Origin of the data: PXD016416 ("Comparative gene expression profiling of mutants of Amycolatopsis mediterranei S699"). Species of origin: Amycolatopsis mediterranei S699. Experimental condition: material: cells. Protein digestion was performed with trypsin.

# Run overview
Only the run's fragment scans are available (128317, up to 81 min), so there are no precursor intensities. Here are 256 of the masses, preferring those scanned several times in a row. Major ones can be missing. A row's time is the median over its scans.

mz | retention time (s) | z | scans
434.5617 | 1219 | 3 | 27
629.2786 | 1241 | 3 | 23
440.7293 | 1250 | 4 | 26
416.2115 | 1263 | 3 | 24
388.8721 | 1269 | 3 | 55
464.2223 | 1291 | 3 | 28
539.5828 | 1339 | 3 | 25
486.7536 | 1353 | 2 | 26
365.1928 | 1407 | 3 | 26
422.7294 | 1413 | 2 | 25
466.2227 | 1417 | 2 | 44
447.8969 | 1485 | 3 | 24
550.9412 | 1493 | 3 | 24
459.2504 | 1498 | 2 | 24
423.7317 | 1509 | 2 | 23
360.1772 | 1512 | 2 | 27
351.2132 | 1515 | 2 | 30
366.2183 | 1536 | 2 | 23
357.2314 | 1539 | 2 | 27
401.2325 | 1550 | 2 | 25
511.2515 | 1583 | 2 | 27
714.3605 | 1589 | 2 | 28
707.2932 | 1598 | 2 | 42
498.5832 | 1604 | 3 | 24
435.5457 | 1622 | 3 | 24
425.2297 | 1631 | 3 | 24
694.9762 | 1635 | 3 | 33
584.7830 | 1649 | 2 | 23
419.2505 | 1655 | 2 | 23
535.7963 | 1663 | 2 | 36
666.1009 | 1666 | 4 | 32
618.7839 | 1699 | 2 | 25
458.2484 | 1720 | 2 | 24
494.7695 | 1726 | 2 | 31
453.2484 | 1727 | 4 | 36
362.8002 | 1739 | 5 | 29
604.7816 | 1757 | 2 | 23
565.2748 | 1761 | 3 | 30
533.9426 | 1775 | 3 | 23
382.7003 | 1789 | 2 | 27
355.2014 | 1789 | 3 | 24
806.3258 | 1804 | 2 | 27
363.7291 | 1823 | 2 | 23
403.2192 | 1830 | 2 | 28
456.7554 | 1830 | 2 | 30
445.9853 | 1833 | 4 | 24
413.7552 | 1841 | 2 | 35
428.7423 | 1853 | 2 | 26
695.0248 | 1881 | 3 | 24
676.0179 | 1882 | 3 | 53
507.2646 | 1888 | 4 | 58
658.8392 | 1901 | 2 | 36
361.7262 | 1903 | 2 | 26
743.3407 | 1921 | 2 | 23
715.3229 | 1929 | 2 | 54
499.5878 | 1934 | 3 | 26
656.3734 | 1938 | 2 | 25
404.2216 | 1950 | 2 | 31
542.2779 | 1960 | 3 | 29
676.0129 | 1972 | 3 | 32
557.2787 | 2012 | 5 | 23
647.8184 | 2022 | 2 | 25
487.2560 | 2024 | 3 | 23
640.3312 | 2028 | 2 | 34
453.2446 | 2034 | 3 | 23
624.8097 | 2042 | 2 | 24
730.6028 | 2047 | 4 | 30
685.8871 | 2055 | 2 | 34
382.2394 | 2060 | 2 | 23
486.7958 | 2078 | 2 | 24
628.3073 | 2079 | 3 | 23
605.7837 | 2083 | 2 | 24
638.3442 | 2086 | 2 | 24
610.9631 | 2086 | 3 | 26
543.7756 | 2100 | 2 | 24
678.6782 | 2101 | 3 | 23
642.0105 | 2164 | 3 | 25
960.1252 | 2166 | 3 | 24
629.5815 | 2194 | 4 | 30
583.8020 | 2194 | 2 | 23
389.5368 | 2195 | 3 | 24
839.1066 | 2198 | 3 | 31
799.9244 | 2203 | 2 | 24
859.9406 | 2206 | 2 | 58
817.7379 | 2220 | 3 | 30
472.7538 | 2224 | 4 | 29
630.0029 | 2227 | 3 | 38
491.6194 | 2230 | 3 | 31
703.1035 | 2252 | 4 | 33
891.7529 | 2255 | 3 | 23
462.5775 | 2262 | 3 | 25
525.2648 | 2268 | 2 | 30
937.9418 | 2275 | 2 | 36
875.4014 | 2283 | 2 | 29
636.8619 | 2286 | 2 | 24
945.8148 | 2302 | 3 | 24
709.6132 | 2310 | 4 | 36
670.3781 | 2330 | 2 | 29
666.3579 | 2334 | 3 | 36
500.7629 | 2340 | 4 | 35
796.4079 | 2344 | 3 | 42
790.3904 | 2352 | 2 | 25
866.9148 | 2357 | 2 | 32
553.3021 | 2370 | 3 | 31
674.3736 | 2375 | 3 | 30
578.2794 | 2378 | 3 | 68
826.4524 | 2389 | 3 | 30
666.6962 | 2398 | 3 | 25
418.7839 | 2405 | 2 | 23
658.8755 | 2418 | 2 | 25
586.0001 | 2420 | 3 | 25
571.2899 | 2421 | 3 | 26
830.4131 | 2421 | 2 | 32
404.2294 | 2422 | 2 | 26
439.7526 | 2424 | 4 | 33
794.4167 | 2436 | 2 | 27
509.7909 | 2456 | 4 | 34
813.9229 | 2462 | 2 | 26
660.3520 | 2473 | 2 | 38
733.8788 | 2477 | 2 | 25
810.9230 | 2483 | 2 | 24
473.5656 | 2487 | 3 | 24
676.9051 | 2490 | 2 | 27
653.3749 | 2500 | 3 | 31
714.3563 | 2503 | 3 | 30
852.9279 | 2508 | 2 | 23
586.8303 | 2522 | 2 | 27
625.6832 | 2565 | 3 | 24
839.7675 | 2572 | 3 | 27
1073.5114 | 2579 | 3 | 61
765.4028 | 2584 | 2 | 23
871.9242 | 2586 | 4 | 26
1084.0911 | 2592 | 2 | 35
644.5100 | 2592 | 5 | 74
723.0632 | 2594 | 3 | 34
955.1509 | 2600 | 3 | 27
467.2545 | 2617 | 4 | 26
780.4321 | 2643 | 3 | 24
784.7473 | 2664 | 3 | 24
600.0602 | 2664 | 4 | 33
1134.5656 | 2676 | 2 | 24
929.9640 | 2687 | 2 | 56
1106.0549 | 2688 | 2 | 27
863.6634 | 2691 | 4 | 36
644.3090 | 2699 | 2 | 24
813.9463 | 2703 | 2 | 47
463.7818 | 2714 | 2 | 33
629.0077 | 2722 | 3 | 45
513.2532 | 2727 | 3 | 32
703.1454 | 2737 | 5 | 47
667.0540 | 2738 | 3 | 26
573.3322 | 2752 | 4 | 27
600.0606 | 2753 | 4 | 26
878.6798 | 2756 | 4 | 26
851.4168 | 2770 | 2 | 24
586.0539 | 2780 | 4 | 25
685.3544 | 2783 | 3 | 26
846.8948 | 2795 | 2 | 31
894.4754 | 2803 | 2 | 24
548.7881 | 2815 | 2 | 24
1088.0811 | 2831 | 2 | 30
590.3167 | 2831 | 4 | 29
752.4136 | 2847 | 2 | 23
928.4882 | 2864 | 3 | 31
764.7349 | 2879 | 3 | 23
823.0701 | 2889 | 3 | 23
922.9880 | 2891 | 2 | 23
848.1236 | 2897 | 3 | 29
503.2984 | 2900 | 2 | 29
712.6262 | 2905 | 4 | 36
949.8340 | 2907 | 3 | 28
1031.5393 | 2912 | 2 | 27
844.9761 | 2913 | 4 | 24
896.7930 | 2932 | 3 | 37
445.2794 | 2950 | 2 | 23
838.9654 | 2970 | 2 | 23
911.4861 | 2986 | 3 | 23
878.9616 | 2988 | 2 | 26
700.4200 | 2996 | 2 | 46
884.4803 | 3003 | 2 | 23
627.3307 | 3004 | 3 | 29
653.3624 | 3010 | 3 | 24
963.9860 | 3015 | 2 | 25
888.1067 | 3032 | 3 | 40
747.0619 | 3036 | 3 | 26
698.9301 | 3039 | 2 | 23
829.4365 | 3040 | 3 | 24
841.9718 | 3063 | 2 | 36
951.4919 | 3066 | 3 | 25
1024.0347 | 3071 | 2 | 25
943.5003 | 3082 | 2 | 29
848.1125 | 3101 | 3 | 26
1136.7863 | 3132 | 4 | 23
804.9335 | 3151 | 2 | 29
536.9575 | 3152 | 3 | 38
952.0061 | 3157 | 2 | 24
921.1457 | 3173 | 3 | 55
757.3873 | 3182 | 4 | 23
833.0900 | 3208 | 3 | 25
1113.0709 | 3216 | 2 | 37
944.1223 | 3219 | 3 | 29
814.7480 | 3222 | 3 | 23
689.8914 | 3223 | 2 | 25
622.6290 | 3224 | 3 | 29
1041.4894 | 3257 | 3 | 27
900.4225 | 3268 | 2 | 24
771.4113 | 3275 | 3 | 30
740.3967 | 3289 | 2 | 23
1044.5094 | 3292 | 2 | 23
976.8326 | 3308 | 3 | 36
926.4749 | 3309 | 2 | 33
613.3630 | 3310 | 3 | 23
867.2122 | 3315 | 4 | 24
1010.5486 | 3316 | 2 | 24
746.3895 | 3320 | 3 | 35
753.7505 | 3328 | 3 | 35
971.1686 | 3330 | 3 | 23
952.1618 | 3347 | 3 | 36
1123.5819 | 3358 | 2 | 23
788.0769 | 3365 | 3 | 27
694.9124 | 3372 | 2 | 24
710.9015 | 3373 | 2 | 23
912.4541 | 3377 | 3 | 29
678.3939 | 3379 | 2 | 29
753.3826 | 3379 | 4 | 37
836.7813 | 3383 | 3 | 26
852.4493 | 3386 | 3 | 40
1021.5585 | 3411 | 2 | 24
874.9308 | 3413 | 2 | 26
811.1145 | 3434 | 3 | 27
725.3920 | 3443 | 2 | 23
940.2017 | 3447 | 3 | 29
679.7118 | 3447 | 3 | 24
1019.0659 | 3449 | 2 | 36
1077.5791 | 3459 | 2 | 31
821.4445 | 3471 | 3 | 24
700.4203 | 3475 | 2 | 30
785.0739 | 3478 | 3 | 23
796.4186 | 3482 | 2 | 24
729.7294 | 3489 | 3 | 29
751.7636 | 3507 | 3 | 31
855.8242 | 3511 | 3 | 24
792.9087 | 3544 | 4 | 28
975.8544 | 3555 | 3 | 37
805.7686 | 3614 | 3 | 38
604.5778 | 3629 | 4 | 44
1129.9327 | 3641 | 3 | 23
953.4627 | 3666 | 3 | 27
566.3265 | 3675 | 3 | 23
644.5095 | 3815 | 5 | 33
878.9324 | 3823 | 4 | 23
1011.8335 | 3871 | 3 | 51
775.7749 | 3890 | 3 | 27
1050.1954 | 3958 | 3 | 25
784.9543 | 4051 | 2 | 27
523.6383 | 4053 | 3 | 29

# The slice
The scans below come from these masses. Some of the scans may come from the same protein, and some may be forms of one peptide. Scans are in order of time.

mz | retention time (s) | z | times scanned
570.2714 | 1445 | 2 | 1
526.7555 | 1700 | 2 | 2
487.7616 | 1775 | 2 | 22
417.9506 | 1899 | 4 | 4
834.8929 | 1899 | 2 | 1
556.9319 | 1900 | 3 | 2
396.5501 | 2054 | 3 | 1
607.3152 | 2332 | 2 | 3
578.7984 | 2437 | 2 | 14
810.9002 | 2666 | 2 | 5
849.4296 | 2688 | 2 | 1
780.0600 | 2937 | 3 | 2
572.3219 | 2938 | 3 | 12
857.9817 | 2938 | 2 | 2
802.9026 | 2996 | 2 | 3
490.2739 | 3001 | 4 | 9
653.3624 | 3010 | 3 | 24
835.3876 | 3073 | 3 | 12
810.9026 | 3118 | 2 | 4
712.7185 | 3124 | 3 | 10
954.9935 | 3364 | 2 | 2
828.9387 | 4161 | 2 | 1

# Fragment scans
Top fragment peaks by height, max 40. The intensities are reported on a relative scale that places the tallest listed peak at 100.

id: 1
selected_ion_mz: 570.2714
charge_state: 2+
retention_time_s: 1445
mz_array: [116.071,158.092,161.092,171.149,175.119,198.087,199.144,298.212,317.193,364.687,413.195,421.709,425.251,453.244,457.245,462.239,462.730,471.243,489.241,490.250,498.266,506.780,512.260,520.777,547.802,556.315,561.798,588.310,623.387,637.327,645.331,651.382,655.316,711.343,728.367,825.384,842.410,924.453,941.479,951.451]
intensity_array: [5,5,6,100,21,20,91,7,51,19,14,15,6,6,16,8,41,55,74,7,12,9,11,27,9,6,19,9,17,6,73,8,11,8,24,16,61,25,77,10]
Plausible peptides:
#1 STGGAEFASGQK (0.55)
#2 anything else (0.45)
Annotation: y_10 (951.451), a_2 (161.092), y_6 (637.327)

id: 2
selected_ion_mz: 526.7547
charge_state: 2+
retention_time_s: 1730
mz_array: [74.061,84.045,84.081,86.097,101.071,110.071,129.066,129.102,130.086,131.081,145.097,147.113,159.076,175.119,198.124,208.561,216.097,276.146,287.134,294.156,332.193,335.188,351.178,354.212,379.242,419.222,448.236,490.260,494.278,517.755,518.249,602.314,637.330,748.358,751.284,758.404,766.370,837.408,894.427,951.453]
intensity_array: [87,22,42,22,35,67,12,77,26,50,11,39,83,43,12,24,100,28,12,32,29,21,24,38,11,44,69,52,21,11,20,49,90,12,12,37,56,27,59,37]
Plausible peptides:
#1 TGGAEFASGQK (0.99)
Annotation: b_3 (216.097), y_6 (637.330), a_1 (74.061), b_2 (159.076), y_1-H2O (129.102), y_9 (894.427), y_7 (766.370), y_5 (490.260), a_2 (131.081), y_4 (419.222), K-NH3 immonium (84.081), y_1 (147.113), y_10 (951.453), Q immonium (101.071), y_3 (332.193), y_8 (837.408), y_1-NH3 (130.086), E-H2O immonium (84.045), b_4 (287.134), y_7-H2O (748.358), internal GA (129.066)

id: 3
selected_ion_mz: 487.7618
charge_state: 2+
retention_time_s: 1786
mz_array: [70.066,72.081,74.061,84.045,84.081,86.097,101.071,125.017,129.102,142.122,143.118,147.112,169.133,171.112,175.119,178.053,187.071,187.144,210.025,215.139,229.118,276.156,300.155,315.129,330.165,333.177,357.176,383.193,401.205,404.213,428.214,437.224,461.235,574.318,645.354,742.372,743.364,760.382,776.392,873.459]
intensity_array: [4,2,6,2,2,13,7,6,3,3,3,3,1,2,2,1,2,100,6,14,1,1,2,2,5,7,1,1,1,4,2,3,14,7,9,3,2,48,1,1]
Plausible peptides:
#1 TIDALGAGEK (0.99)
Annotation: a_2 (187.144), y_8 (760.382), b_2 (215.139), y_5 (461.235), L/I immonium (86.097), y_7 (645.354), y_6 (574.318), y_3 (333.177), a_1 (74.061), b_3 (330.165), y_4 (404.213), y_1-H2O (129.102), y_1 (147.112), internal LG-CO (143.118), y_8-H2O (742.372), internal DA (187.071), K-NH3 immonium (84.081), E-H2O immonium (84.045), internal LG (171.112), internal GAGE (315.129), internal IDA (300.155), internal ID (229.118), b_4-H2O (383.193), internal DALG (357.176), y_9 (873.459), y_2 (276.156), b_4 (401.205)

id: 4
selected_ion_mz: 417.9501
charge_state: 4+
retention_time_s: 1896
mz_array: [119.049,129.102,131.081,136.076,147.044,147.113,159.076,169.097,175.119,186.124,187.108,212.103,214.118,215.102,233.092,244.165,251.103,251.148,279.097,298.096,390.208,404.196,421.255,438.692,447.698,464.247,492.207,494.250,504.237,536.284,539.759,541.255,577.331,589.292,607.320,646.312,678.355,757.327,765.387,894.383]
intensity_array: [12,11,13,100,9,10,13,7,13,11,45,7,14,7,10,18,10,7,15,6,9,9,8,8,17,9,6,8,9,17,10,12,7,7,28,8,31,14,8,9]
Plausible peptides:
#1 YDVNVALHTDHC(cam)PK (0.99)
Annotation: Y immonium (136.076), internal DV-CO (187.108), y_2 (244.165), y_7++ (447.698), b_2 (279.097), y_6 (757.327), internal VN (214.118), y_4 (541.255), internal VN-CO (186.124), y_1-H2O (129.102), y_1 (147.113), y_9++ (539.759), a_2 (251.103), y_8++ (504.237), y_7 (894.383), y_3 (404.196), y_7-H2O++ (438.692), internal VALH (421.255), y_11++ (646.312), internal LH (251.148), internal DV (215.102), y_10++ (589.292), b_4 (492.207), internal HC(cam) (298.096)

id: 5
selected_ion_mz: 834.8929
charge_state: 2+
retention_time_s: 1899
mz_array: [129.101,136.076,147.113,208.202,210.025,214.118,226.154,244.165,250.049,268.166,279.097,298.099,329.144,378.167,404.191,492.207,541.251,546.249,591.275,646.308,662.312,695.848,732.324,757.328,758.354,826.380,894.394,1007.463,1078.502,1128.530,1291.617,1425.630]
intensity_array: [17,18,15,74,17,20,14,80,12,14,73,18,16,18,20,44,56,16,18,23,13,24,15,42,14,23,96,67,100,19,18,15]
Same neutral mass as scan 4, at another charge and at about the same time. Recurring here: that scan's b_4, y_1, y_2, y_3, y_4, y_6, y_7 and y_11++.
Plausible peptides:
#1 YDVNVALHTDHC(cam)PK (0.99)
Annotation: y_9 (1078.502), y_7 (894.394), y_2 (244.165), b_2 (279.097), y_8 (1007.463), y_4 (541.251), b_4 (492.207), y_6 (757.328), y_12++ (695.848), y_11++ (646.308), prec-NH3++ (826.380), internal VN (214.118), y_3 (404.191), b_10 (1128.530), internal HC(cam) (298.099), b_3 (378.167), Y immonium (136.076), y_11 (1291.617), b_5 (591.275), y_1-H2O (129.101), internal DVN (329.144), y_1 (147.113), b_12 (1425.630), y_2-H2O (226.154), b_6 (662.312)

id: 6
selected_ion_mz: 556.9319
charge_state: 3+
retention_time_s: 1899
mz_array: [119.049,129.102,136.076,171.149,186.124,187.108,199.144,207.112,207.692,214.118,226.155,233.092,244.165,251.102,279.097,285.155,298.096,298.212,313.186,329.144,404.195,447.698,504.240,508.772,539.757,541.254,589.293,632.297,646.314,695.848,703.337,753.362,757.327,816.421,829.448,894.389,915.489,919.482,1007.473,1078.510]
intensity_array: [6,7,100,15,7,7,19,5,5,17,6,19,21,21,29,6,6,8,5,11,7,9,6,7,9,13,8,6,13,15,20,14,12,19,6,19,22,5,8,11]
Same neutral mass as scan 4, at another charge and at about the same time. Shared peaks include that scan's y_4, y_6, y_7, y_7++, y_8++, y_9++, y_10++ and y_11++.
Plausible peptides:
#1 YDVNVALHTDHC(cam)PK (0.99)
Annotation: Y immonium (136.076), b_2 (279.097), a_2 (251.102), y_2 (244.165), y_7 (894.389), internal VN (214.118), y_12++ (695.848), y_13++ (753.362), y_11++ (646.314), y_4 (541.254), y_6 (757.327), y_9 (1078.510), internal DVN (329.144), y_9++ (539.757), y_7++ (447.698), y_8 (1007.473), y_10++ (589.293), y_3 (404.195), internal VN-CO (186.124), y_1-H2O (129.102), internal HC(cam) (298.096), y_8++ (504.240), internal NVA (285.155), y_2-H2O (226.155), internal VNV (313.186)

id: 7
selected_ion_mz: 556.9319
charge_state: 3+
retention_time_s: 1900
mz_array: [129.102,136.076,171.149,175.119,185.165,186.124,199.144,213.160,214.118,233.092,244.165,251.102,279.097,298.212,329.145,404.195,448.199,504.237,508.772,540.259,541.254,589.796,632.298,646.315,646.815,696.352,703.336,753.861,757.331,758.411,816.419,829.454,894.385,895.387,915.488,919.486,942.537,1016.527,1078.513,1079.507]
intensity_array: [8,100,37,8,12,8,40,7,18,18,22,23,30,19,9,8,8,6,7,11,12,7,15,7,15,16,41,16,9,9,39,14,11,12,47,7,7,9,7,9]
The same precursor as scan 6 and at about the same time. Shared peaks include that scan's y_2, y_3, y_4, y_6, y_7, y_8++, y_9 and y_11++.
Plausible peptides:
#1 YDVNVALHTDHC(cam)PK (0.99)
Annotation: Y immonium (136.076), b_2 (279.097), a_2 (251.102), y_2 (244.165), y_4 (541.254), y_7 isotope (895.387), y_7 (894.385), internal DVN (329.145), y_6 (757.331), y_1-H2O (129.102), y_3 (404.195), y_11++ (646.315), y_9 (1078.513), y_8++ (504.237)

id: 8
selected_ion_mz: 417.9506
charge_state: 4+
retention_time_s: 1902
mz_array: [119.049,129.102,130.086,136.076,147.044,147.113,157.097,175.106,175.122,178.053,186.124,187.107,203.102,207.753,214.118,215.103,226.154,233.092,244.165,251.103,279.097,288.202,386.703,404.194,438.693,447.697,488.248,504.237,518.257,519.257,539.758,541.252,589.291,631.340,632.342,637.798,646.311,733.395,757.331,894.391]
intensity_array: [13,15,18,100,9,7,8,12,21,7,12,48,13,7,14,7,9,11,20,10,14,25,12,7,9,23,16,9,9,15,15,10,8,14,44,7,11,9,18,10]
Same neutral mass as scan 6, at another charge and at about the same time. Shared peaks include that scan's y_4, y_6, y_7, y_7++, y_8++, y_9++, y_10++ and y_11++.
Plausible peptides:
#1 YDVNVALHTDHC(cam)PK (0.99)
Annotation: Y immonium (136.076), internal DV-CO (187.107), y_7++ (447.697), y_2 (244.165), y_1-NH3 (130.086), y_6 (757.331), y_9++ (539.758), y_1-H2O (129.102), b_2 (279.097), internal VN (214.118), internal VN-CO (186.124), y_11++ (646.311), y_4 (541.252), a_2 (251.103), y_7 (894.391), y_2-H2O (226.154), y_7-H2O++ (438.693), y_8++ (504.237), y_10++ (589.291), y_1 (147.113), y_3 (404.194), y_11-NH3++ (637.798), internal DV (215.103)

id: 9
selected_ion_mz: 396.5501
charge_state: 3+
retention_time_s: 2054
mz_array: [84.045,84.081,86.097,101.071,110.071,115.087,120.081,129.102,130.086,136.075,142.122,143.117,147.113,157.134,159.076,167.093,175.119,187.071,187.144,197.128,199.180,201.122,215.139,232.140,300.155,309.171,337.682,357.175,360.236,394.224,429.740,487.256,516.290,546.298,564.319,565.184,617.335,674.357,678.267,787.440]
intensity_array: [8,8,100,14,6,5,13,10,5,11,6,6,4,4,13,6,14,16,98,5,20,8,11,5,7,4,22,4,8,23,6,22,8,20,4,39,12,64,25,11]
Relative to scan 3, the neutral mass is about 213.12 Da heavier. Shared peaks include scan 3's b_2. Moved by the same mass: that scan's y_1 to 360.236 (y_3 here), y_3 to 546.298 (y_5 here), y_4 to 617.335 (y_6 here), y_5 to 674.357 (y_7 here), y_6 to 787.440 (y_8 here).
Plausible peptides:
#1 TIDALGAGEKGR (0.99)
Annotation: L/I immonium (86.097), a_2 (187.144), y_7 (674.357), y_8++ (394.224), y_10++ (487.256), y_7++ (337.682), y_5 (546.298), internal DA (187.071), y_1 (175.119), internal DA-CO (159.076), y_6 (617.335), b_2 (215.139), y_8 (787.440), K-NH3 immonium (84.081), y_3 (360.236), E-H2O immonium (84.045), internal IDA (300.155), y_9++ (429.740), b_2-H2O (197.128), y_2 (232.140), internal DALG (357.175), y_6++ (309.171)

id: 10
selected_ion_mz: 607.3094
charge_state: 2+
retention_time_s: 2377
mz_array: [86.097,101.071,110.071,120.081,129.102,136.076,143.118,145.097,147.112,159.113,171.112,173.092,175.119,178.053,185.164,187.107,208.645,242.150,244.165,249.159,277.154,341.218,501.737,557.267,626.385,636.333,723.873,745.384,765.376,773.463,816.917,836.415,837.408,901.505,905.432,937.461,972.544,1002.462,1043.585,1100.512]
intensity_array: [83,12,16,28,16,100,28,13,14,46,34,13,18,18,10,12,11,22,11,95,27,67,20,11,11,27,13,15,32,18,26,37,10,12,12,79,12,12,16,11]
Plausible peptides:
#1 LYTAEGD(cam)FLK (0.70)
#2 anything else (0.30)
Annotation: Y immonium (136.076), a_2 (249.159), L/I immonium (86.097), y_8 (937.461), y_7 (836.415), y_6 (765.376), F immonium (120.081), b_2 (277.154), y_5 (636.333), y_1-H2O (129.102), y_1 (147.112), internal TA-CO (145.097), internal TA (173.092), y_9 (1100.512)

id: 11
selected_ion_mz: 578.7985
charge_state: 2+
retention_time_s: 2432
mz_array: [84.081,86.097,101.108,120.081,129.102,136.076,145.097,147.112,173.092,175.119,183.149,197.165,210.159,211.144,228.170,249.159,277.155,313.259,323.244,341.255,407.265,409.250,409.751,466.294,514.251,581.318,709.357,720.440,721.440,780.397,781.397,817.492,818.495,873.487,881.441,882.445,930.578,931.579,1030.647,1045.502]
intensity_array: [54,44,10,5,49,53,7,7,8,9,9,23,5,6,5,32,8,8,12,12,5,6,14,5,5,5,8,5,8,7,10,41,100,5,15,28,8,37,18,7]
Plausible peptides:
#1 LYTAEGDFLK (0.90)
Annotation: K-NH3 immonium (84.081), Y immonium (136.076), y_1-H2O (129.102), L/I immonium (86.097), a_2 (249.159), K immonium (101.108), b_2 (277.155), y_1 (147.112), F immonium (120.081), y_3 (407.265)
Another precursor seems to contribute: KVLPGYILVR (2+, m/z 579.37): y_1 (175.119), b_2 (228.170), b_3 (341.255), y_6 (720.440), y_7 (817.492), y_8 (930.578)

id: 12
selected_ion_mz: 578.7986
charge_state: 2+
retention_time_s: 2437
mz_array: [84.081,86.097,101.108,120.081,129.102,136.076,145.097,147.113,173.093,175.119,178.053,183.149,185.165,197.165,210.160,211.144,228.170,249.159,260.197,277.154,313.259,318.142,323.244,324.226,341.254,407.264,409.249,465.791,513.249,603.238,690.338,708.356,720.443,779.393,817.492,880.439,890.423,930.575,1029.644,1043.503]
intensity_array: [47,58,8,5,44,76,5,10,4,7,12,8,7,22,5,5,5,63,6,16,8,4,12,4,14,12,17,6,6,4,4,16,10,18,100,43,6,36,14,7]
Same precursor as scan 11 and at about the same time. Shared peaks include that scan's b_2, y_1 and y_3.
Plausible peptides:
#1 LYTAEGDFLK (0.99)
Annotation: Y immonium (136.076), a_2 (249.159), L/I immonium (86.097), K-NH3 immonium (84.081), y_1-H2O (129.102), y_8 (880.439), y_7 (779.393), y_6 (708.356), b_2 (277.154), y_3 (407.264), y_1 (147.113), K immonium (101.108), y_9 (1043.503), y_9-H2O++ (513.249), y_2 (260.197), internal TA-CO (145.097), F immonium (120.081), internal TA (173.093), y_6-H2O (690.338)
Another precursor seems to contribute: KVLPGYILVR (2+, m/z 579.37): y_1 (175.119), b_2 (228.170), b_3 (341.254), y_6 (720.443), y_7 (817.492), y_8 (930.575), y_9 (1029.644)

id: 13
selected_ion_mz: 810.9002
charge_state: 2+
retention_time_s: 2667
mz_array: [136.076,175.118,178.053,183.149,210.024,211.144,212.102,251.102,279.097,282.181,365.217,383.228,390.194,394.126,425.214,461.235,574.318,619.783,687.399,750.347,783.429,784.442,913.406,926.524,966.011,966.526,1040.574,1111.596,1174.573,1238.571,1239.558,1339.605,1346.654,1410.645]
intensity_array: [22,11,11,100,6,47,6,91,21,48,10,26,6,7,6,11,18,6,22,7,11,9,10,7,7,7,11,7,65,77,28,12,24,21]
Plausible peptides:
#1 PIATPEVYAEM(ox)LDR (0.90)
Annotation: a_2 (183.149), y_10 (1238.571), y_10-CH4SO (1174.573), b_3 (282.181), b_2 (211.144), b_4 (383.228), y_12-CH4SO (1346.654), Y immonium (136.076), y_12 (1410.645), y_11 (1339.605), y_1 (175.118), y_7 (913.406), b_4-H2O (365.217), y_6 (750.347), y_10++ (619.783)

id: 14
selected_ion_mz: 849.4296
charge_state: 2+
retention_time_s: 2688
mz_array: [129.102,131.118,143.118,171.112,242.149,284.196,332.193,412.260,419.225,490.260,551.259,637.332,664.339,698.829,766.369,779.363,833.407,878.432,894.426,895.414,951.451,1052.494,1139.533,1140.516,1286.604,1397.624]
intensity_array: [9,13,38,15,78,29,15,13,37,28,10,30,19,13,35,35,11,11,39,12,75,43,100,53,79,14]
Against scan 2, this peptide measures about 645.35 Da heavier. Shared peaks include that scan's y_3, y_4, y_5, y_6, y_7, y_9 and y_10.
Plausible peptides:
#1 GIIQFSTGGAEFASGQK (0.99)
Annotation: y_12 (1139.533), y_13 (1286.604), internal IQ (242.149), y_10 (951.451), y_11 (1052.494), y_9 (894.426), a_2 (143.118), y_4 (419.225), y_7 (766.369), y_6 (637.332), b_3 (284.196), y_5 (490.260), y_3 (332.193), b_2 (171.112), y_14-NH3 (1397.624), y_14-H2O++ (698.829), b_4 (412.260), y_1-H2O (129.102)

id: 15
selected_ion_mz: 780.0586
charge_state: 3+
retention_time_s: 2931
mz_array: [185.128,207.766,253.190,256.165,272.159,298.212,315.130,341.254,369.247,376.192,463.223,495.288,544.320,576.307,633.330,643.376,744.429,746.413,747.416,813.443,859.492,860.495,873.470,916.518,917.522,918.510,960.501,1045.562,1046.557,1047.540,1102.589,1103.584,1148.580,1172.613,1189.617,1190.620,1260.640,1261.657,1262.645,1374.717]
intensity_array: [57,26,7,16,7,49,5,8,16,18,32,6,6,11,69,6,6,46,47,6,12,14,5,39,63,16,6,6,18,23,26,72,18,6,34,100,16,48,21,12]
Plausible peptides:
#1 ANEFAYPAINVTSSETVNAAIR (0.90)
Annotation: y_10 (1047.540), y_11 (1148.580), y_5 (544.320), y_9 (960.501), y_7 (744.429), y_6 (643.376), y_8 (873.470), b_3 (315.130)
Another precursor seems to contribute: LALASGEGLLGLSGSGR (2+, m/z 779.43): b_2 (185.128), b_3 (298.212), b_4 (369.247), y_4 (376.192), y_5 (463.223), y_6 (576.307), y_7 (633.330), y_8 (746.413), y_9 (859.492), y_10 (916.518), y_14 (1260.640)

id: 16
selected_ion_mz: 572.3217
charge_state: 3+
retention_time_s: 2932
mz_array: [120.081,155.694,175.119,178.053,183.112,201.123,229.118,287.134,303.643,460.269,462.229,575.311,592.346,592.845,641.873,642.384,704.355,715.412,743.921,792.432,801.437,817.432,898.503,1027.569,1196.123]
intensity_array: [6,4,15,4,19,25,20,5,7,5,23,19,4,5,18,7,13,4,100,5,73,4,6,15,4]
Plausible peptides:
#1 LDGFVRPLIEISAER (0.99)
Annotation: y_13++ (743.921), y_14++ (801.437), a_2 (201.123), y_4 (462.229), b_2 (229.118), y_5 (575.311), y_11++ (641.873), y_1 (175.119), y_9 (1027.569), y_6 (704.355), F immonium (120.081), b_8 (898.503), y_2-NH3 (287.134), y_14-H2O++ (792.432), y_10++ isotope (592.845), y_10++ (592.346), y_12++ (715.412), y_7 (817.432)

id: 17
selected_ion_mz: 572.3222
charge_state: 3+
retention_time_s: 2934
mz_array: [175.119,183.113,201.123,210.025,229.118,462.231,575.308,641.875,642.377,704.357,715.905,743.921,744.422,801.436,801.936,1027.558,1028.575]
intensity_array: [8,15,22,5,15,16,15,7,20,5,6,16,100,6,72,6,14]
The same precursor as scan 16 and at about the same time. Recurring here: scan 16's b_2, y_1, y_4, y_6, y_11++, y_13++ and y_14++.
Plausible peptides:
#1 LDGFVRPLIEISAER (0.99)
Annotation: a_2 (201.123), y_4 (462.231), y_13++ (743.921), b_2 (229.118), y_1 (175.119), y_11++ (641.875), y_14++ (801.436), y_6 (704.357)

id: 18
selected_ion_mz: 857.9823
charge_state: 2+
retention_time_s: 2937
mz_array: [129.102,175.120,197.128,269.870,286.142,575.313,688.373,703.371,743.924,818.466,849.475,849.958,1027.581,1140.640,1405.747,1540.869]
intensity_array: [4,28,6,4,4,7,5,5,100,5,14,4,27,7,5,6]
Same neutral mass as scan 16, at another charge and at about the same time. Recurring here: scan 16's y_1, y_5, y_9 and y_13++.
Plausible peptides:
#1 LDGFVRPLIEISAER (0.90)
Annotation: y_13++ (743.924), y_1 (175.120), y_9 (1027.581), prec-NH3++ (849.475), y_5 (575.313), b_10 (1140.640), b_6 (688.373), b_3 (286.142)

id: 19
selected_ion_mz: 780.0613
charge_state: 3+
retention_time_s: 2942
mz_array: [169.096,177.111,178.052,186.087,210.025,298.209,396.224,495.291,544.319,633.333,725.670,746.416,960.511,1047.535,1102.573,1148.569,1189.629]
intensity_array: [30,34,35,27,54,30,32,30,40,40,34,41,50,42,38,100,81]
Same precursor as scan 15 and at about the same time. Recurring here: scan 15's y_5, y_9, y_10 and y_11.
Plausible peptides:
#1 ANEFAYPAINVTSSETVNAAIR (0.60)
#2 anything else (0.40)
Annotation: y_11 (1148.569), y_9 (960.511), y_10 (1047.535), y_5 (544.319), internal PAIN (396.224), internal PAINV (495.291), b_2 (186.087)

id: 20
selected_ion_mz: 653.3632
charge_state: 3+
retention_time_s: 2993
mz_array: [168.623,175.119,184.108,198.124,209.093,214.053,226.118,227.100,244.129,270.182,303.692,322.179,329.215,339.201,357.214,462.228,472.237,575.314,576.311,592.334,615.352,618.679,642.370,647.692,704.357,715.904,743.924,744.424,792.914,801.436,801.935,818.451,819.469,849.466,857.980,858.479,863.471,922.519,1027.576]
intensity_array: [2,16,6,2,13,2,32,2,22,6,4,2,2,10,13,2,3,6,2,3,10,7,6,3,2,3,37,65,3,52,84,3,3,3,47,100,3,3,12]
Compared with scan 18, the neutral mass is about 243.12 Da heavier. Shared peaks include scan 18's y_1, y_5, y_9 and y_13++.
Plausible peptides:
#1 DKLDGFVRPLIEISAER (0.99)
Annotation: y_14++ isotope (801.935), y_13++ isotope (744.424), y_14++ (801.436), y_15++ (857.980), y_13++ (743.924), b_2-H2O (226.118), b_2 (244.129), y_1 (175.119), b_3 (357.214), y_9 (1027.576), b_3-H2O (339.201), y_5 (575.314), y_14-NH3++ (792.914), b_4 (472.237), prec-NH3+++ (647.692), y_15-NH3++ (849.466), y_6 (704.357), a_3 (329.215), b_2-NH3 (227.100), y_4 (462.228)

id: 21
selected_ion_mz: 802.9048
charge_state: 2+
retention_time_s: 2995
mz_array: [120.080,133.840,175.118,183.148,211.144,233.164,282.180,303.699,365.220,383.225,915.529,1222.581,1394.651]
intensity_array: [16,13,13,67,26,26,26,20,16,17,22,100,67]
Compared with scan 13, this peptide measures about 15.99 Da lighter. Recurring here: scan 13's b_2, b_3, b_4 and y_1. Moved by the same mass: scan 13's y_10 to 1222.581, y_12 to 1394.651.
Plausible peptides:
#1 PIATPEVYAEMLDR (0.90)
Annotation: y_10 (1222.581), a_2 (183.148), y_12 (1394.651), b_3 (282.180), b_2 (211.144), b_4 (383.225), b_4-H2O (365.220), y_1 (175.118)

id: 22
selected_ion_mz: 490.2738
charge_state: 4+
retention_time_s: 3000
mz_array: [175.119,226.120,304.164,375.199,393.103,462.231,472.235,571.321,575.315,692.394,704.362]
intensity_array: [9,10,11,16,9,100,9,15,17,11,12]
The same neutral mass as scan 20, at another charge and at about the same time. The peaks in common include that scan's b_4, y_1, y_4, y_5 and y_6.
Plausible peptides:
#1 DKLDGFVRPLIEISAER (0.99)
Annotation: y_4 (462.231), y_5 (575.315), y_3 (375.199), b_10++ (571.321), y_6 (704.362), b_12++ (692.394), y_2 (304.164), b_2-H2O (226.120), b_4 (472.235), y_1 (175.119)

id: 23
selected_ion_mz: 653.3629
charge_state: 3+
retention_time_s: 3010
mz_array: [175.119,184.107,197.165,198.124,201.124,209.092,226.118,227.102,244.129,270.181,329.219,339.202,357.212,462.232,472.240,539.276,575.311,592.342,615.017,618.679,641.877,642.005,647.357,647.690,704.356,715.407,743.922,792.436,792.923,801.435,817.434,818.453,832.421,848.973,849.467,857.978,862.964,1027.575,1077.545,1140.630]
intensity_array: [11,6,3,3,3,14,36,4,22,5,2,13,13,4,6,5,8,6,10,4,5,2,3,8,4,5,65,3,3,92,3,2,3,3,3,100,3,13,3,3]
The same neutral mass as scan 22, at another charge and at about the same time. Recurring here: scan 22's b_4, y_1, y_4, y_5 and y_6.
Plausible peptides:
#1 DKLDGFVRPLIEISAER (0.99)
Annotation: y_15++ (857.978), y_14++ (801.435), y_13++ (743.922), b_2-H2O (226.118), b_2 (244.129), y_9 (1027.575), b_3 (357.212), b_3-H2O (339.202), y_1 (175.119), y_16+++ (615.017), prec-NH3+++ (647.690), y_5 (575.311), y_10++ (592.342), b_4 (472.240), y_11++ (641.877), y_12++ (715.407), y_6 (704.356), y_4 (462.232), b_2-NH3 (227.102), prec-H2O+++ (647.357), y_15-NH3++ (849.467), internal IS (201.124), y_7 (817.434), y_14-NH3++ (792.923), y_15-H2O++ (848.973), b_14++ (792.436), a_3 (329.219)

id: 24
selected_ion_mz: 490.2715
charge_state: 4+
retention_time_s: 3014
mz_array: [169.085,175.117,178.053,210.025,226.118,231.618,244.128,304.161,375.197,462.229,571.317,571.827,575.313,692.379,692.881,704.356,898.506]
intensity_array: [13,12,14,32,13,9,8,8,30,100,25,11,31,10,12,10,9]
Same precursor as scan 22 and at about the same time. Shared peaks include that scan's b_10++, b_12++, y_1, y_2, y_3, y_4, y_5 and y_6.
Plausible peptides:
#1 DKLDGFVRPLIEISAER (0.99)
Annotation: y_4 (462.229), y_5 (575.313), y_3 (375.197), b_10++ (571.317), b_2-H2O (226.118), y_1 (175.117), b_12++ isotope (692.881), b_12++ (692.379), y_6 (704.356), y_4++ (231.618), y_2 (304.161), b_2 (244.128)

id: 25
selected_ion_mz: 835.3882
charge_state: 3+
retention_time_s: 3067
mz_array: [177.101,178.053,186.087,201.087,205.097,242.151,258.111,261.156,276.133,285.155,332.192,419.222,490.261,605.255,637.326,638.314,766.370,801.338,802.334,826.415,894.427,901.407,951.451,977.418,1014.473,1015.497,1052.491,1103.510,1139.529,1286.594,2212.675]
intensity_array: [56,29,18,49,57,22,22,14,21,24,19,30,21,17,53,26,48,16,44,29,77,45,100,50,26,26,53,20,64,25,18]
Compared with scan 14, the neutral mass is about 806.30 Da heavier. The peaks in common include scan 14's y_5, y_6, y_7, y_9, y_10, y_11, y_12 and y_13. Shifted by that mass: that scan's b_2 to 977.418 (b_10 here).
Plausible peptides:
#1 GFAEAESDGIIQFSTGGAEFASGQK (0.99)
Annotation: y_10 (951.451), y_9 (894.427), y_12 (1139.529), b_2 (205.097), a_2 (177.101), y_6 (637.326), y_11 (1052.491), b_10 (977.418), internal AE (201.087), y_7 (766.370), y_4 (419.222), y_13 (1286.594), internal IQ (242.151), b_3 (276.133), y_5 (490.261), y_3 (332.192), internal GQ (186.087), b_6 (605.255)

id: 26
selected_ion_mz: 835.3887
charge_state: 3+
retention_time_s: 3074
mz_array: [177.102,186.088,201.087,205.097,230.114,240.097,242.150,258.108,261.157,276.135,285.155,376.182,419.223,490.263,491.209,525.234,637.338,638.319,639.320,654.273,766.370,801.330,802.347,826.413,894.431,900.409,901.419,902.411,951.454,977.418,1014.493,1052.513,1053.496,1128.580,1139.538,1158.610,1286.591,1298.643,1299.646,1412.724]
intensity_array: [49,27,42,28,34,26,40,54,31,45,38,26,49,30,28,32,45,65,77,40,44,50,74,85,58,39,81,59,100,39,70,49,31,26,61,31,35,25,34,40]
The same precursor as scan 25 and at about the same time. Recurring here: scan 25's y_5, y_6, y_7, y_9, y_10, y_11, y_12 and y_13.
Plausible peptides:
#1 GFAEAESDGIIQFSTGGAEFASGQK (0.99)
Annotation: y_10 (951.454), y_12 (1139.538), y_9 (894.431), a_2 (177.102), y_4 (419.223), y_11 (1052.513), b_3 (276.135), y_6 (637.338), y_7 (766.370), b_10 (977.418), y_13 (1286.591), y_5 (490.263), b_2 (205.097), internal GGA (186.088)
Another precursor seems to contribute: QELGNLIVFYDDNK (2+, m/z 834.42): b_2 (258.108), y_2 (261.157), y_3 (376.182), y_4 (491.209), y_5 (654.273), y_7 (900.409)

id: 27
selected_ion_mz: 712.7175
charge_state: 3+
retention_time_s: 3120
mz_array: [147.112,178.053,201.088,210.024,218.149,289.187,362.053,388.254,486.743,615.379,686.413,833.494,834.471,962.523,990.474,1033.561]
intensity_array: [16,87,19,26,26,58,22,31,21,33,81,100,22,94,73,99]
Plausible peptides:
#1 VKDM(ox)VTGATALAEFAQVVAAK (0.99)
Annotation: y_8 (833.494), y_10 (1033.561), y_9 (962.523), y_7 (686.413), b_10 (990.474), y_3 (289.187), y_6 (615.379), y_4 (388.254), y_2 (218.149), b_10-H2O++ (486.743), internal AE (201.088), y_1 (147.112)

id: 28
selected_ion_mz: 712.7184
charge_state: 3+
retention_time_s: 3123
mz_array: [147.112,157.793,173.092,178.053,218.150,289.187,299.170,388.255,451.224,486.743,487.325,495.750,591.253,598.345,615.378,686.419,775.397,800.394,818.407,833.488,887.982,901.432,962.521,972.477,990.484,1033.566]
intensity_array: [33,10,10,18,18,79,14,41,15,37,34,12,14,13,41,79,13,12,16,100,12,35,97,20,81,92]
The same precursor as scan 27 and at about the same time. The peaks in common include scan 27's y_2, y_3, y_4, y_6, y_7, y_8, y_9 and y_10.
Plausible peptides:
#1 VKDM(ox)VTGATALAEFAQVVAAK (0.99)
Annotation: y_8 (833.488), y_9 (962.521), y_10 (1033.566), b_10 (990.484), y_3 (289.187), y_7 (686.419), y_6 (615.378), y_4 (388.255), b_10-H2O++ (486.743), y_5 (487.325), y_1 (147.112), b_10-H2O (972.477), y_2 (218.150), b_8 (818.407), b_9-H2O++ (451.224), internal AQV (299.170), b_8-H2O (800.394), b_10++ (495.750), internal AT (173.092)

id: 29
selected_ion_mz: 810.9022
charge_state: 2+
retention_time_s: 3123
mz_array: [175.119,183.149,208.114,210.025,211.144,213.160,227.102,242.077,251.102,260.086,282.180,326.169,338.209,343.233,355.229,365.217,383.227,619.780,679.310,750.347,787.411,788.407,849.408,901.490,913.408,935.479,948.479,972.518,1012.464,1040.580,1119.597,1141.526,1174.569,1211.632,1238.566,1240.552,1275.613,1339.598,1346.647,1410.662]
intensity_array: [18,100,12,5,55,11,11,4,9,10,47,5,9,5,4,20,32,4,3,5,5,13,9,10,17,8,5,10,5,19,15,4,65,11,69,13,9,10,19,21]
The same precursor as scan 13, but 8 min later. The peaks in common include scan 13's b_4, y_1, y_6, y_7, y_10, y_10++, y_11 and y_12.
Plausible peptides:
#1 PIATPEVYAEM(ox)LDR (0.99)
Annotation: a_2 (183.149), y_10 (1238.566), y_10-CH4SO (1174.569), b_2 (211.144), b_3 (282.180), b_4 (383.227), y_12 (1410.662), b_4-H2O (365.217), y_12-CH4SO (1346.647), y_1 (175.119), y_7 (913.408), internal PE (227.102), y_11 (1339.598), y_7-CH4SO (849.408), y_11-CH4SO (1275.613), y_6 (750.347), y_8 (1012.464), y_8-CH4SO (948.479), internal PEV (326.169), y_10++ (619.780), y_9 (1141.526), y_5 (679.310)

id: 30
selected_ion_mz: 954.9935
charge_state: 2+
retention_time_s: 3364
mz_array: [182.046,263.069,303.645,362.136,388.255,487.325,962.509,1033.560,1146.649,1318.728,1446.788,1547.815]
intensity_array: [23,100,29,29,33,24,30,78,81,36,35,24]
Against scan 28, the neutral mass is about 227.16 Da lighter. The peaks in common include that scan's y_4, y_5 and y_10.
Plausible peptides:
#1 DM(ox)VTGATALAEFAQVVAAK (0.90)
Annotation: b_2 (263.069), y_11 (1146.649), y_10 (1033.560), y_13 (1318.728), y_15 (1446.788), y_4 (388.255), b_3 (362.136), y_16 (1547.815), y_5 (487.325)

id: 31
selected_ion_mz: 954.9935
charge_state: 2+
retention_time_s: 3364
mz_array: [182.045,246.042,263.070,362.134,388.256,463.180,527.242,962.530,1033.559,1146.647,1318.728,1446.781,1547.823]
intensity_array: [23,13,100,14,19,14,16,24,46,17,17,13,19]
Same precursor as scan 30 and at about the same time. The peaks in common include scan 30's b_2, b_3, y_4, y_10, y_11, y_13, y_15 and y_16.
Plausible peptides:
#1 DM(ox)VTGATALAEFAQVVAAK (0.90)
Annotation: b_2 (263.070), y_10 (1033.559), y_9 (962.530), y_4 (388.256), y_16 (1547.823), y_11 (1146.647), y_13 (1318.728), b_6-CH4SO (527.242), b_3 (362.134), b_4 (463.180), y_15 (1446.781)

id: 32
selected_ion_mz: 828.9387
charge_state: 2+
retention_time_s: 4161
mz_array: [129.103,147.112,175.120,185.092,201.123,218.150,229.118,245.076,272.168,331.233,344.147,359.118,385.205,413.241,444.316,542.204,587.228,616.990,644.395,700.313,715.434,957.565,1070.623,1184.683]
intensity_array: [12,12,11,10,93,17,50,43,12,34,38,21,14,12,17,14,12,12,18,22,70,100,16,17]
Plausible peptides:
#1 DLDENLEIAAELLAK (0.99)
Annotation: y_9 (957.565), a_2 (201.123), y_7 (715.434), b_2 (229.118), internal DE (245.076), b_3 (344.147), y_3 (331.233), b_6 (700.313), internal DEN (359.118), y_6 (644.395), y_2 (218.150), y_11 (1184.683), y_4 (444.316), internal EIAA (385.205), b_5 (587.228), y_1-H2O (129.103), y_1 (147.112)

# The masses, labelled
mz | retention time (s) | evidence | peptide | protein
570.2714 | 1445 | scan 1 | STGGAEFASGQK (uncertain) | Fructose-bisphosphate aldolase (A0A9R0P7S0), if the peptide is right
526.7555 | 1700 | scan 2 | TGGAEFASGQK | Fructose-bisphosphate aldolase (A0A9R0P7S0)
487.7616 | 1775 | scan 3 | TIDALGAGEK | Fructose-bisphosphate aldolase (A0A9R0P7S0)
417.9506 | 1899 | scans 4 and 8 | YDVNVALHTDHC(cam)PK | Fructose-bisphosphate aldolase (A0A9R0P7S0)
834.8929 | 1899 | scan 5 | YDVNVALHTDHC(cam)PK | Fructose-bisphosphate aldolase (A0A9R0P7S0)
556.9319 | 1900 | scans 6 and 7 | YDVNVALHTDHC(cam)PK | Fructose-bisphosphate aldolase (A0A9R0P7S0)
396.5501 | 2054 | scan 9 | TIDALGAGEKGR | Fructose-bisphosphate aldolase (A0A9R0P7S0)
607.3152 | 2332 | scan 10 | LYTAEGD(cam)FLK (uncertain) | Fructose-bisphosphate aldolase (A0A9R0P7S0), if the peptide is right
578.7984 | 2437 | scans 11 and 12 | LYTAEGDFLK | Fructose-bisphosphate aldolase (A0A9R0P7S0)
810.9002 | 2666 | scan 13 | PIATPEVYAEM(ox)LDR | Fructose-bisphosphate aldolase (A0A9R0P7S0)
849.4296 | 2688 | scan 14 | GIIQFSTGGAEFASGQK | Fructose-bisphosphate aldolase (A0A9R0P7S0)
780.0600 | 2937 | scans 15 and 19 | ANEFAYPAINVTSSETVNAAIR | Fructose-bisphosphate aldolase (A0A9R0P7S0)
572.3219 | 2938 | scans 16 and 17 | LDGFVRPLIEISAER | Fructose-bisphosphate aldolase (A0A9R0P7S0)
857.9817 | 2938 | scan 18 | LDGFVRPLIEISAER | Fructose-bisphosphate aldolase (A0A9R0P7S0)
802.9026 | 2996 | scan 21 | PIATPEVYAEMLDR | Fructose-bisphosphate aldolase (A0A9R0P7S0)
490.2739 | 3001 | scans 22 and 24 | DKLDGFVRPLIEISAER | Fructose-bisphosphate aldolase (A0A9R0P7S0)
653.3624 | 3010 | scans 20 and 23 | DKLDGFVRPLIEISAER | Fructose-bisphosphate aldolase (A0A9R0P7S0)
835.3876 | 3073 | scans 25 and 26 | GFAEAESDGIIQFSTGGAEFASGQK | Fructose-bisphosphate aldolase (A0A9R0P7S0)
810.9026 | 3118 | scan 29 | PIATPEVYAEM(ox)LDR | Fructose-bisphosphate aldolase (A0A9R0P7S0)
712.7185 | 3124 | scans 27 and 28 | VKDM(ox)VTGATALAEFAQVVAAK | Fructose-bisphosphate aldolase (A0A9R0P7S0)
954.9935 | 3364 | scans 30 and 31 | DM(ox)VTGATALAEFAQVVAAK | Fructose-bisphosphate aldolase (A0A9R0P7S0)
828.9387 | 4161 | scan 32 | DLDENLEIAAELLAK | Fructose-bisphosphate aldolase (A0A9R0P7S0)

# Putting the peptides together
- Scans 2, 3, 4, 5, 6, 7, 8, 9, 11, 12, 13, 14, 15, 16, 17, 18, 20, 21, 22, 23, 24, 25, 26, 27, 28, 29, 30, 31 and 32: 14 peptides of Fructose-bisphosphate aldolase (RAM_46720, A0A9R0P7S0). These scans cover residues 2-15, 18-116, 136-150 and 180-201 of its 343 residues. Scans 1, 10 and 19 may belong here too.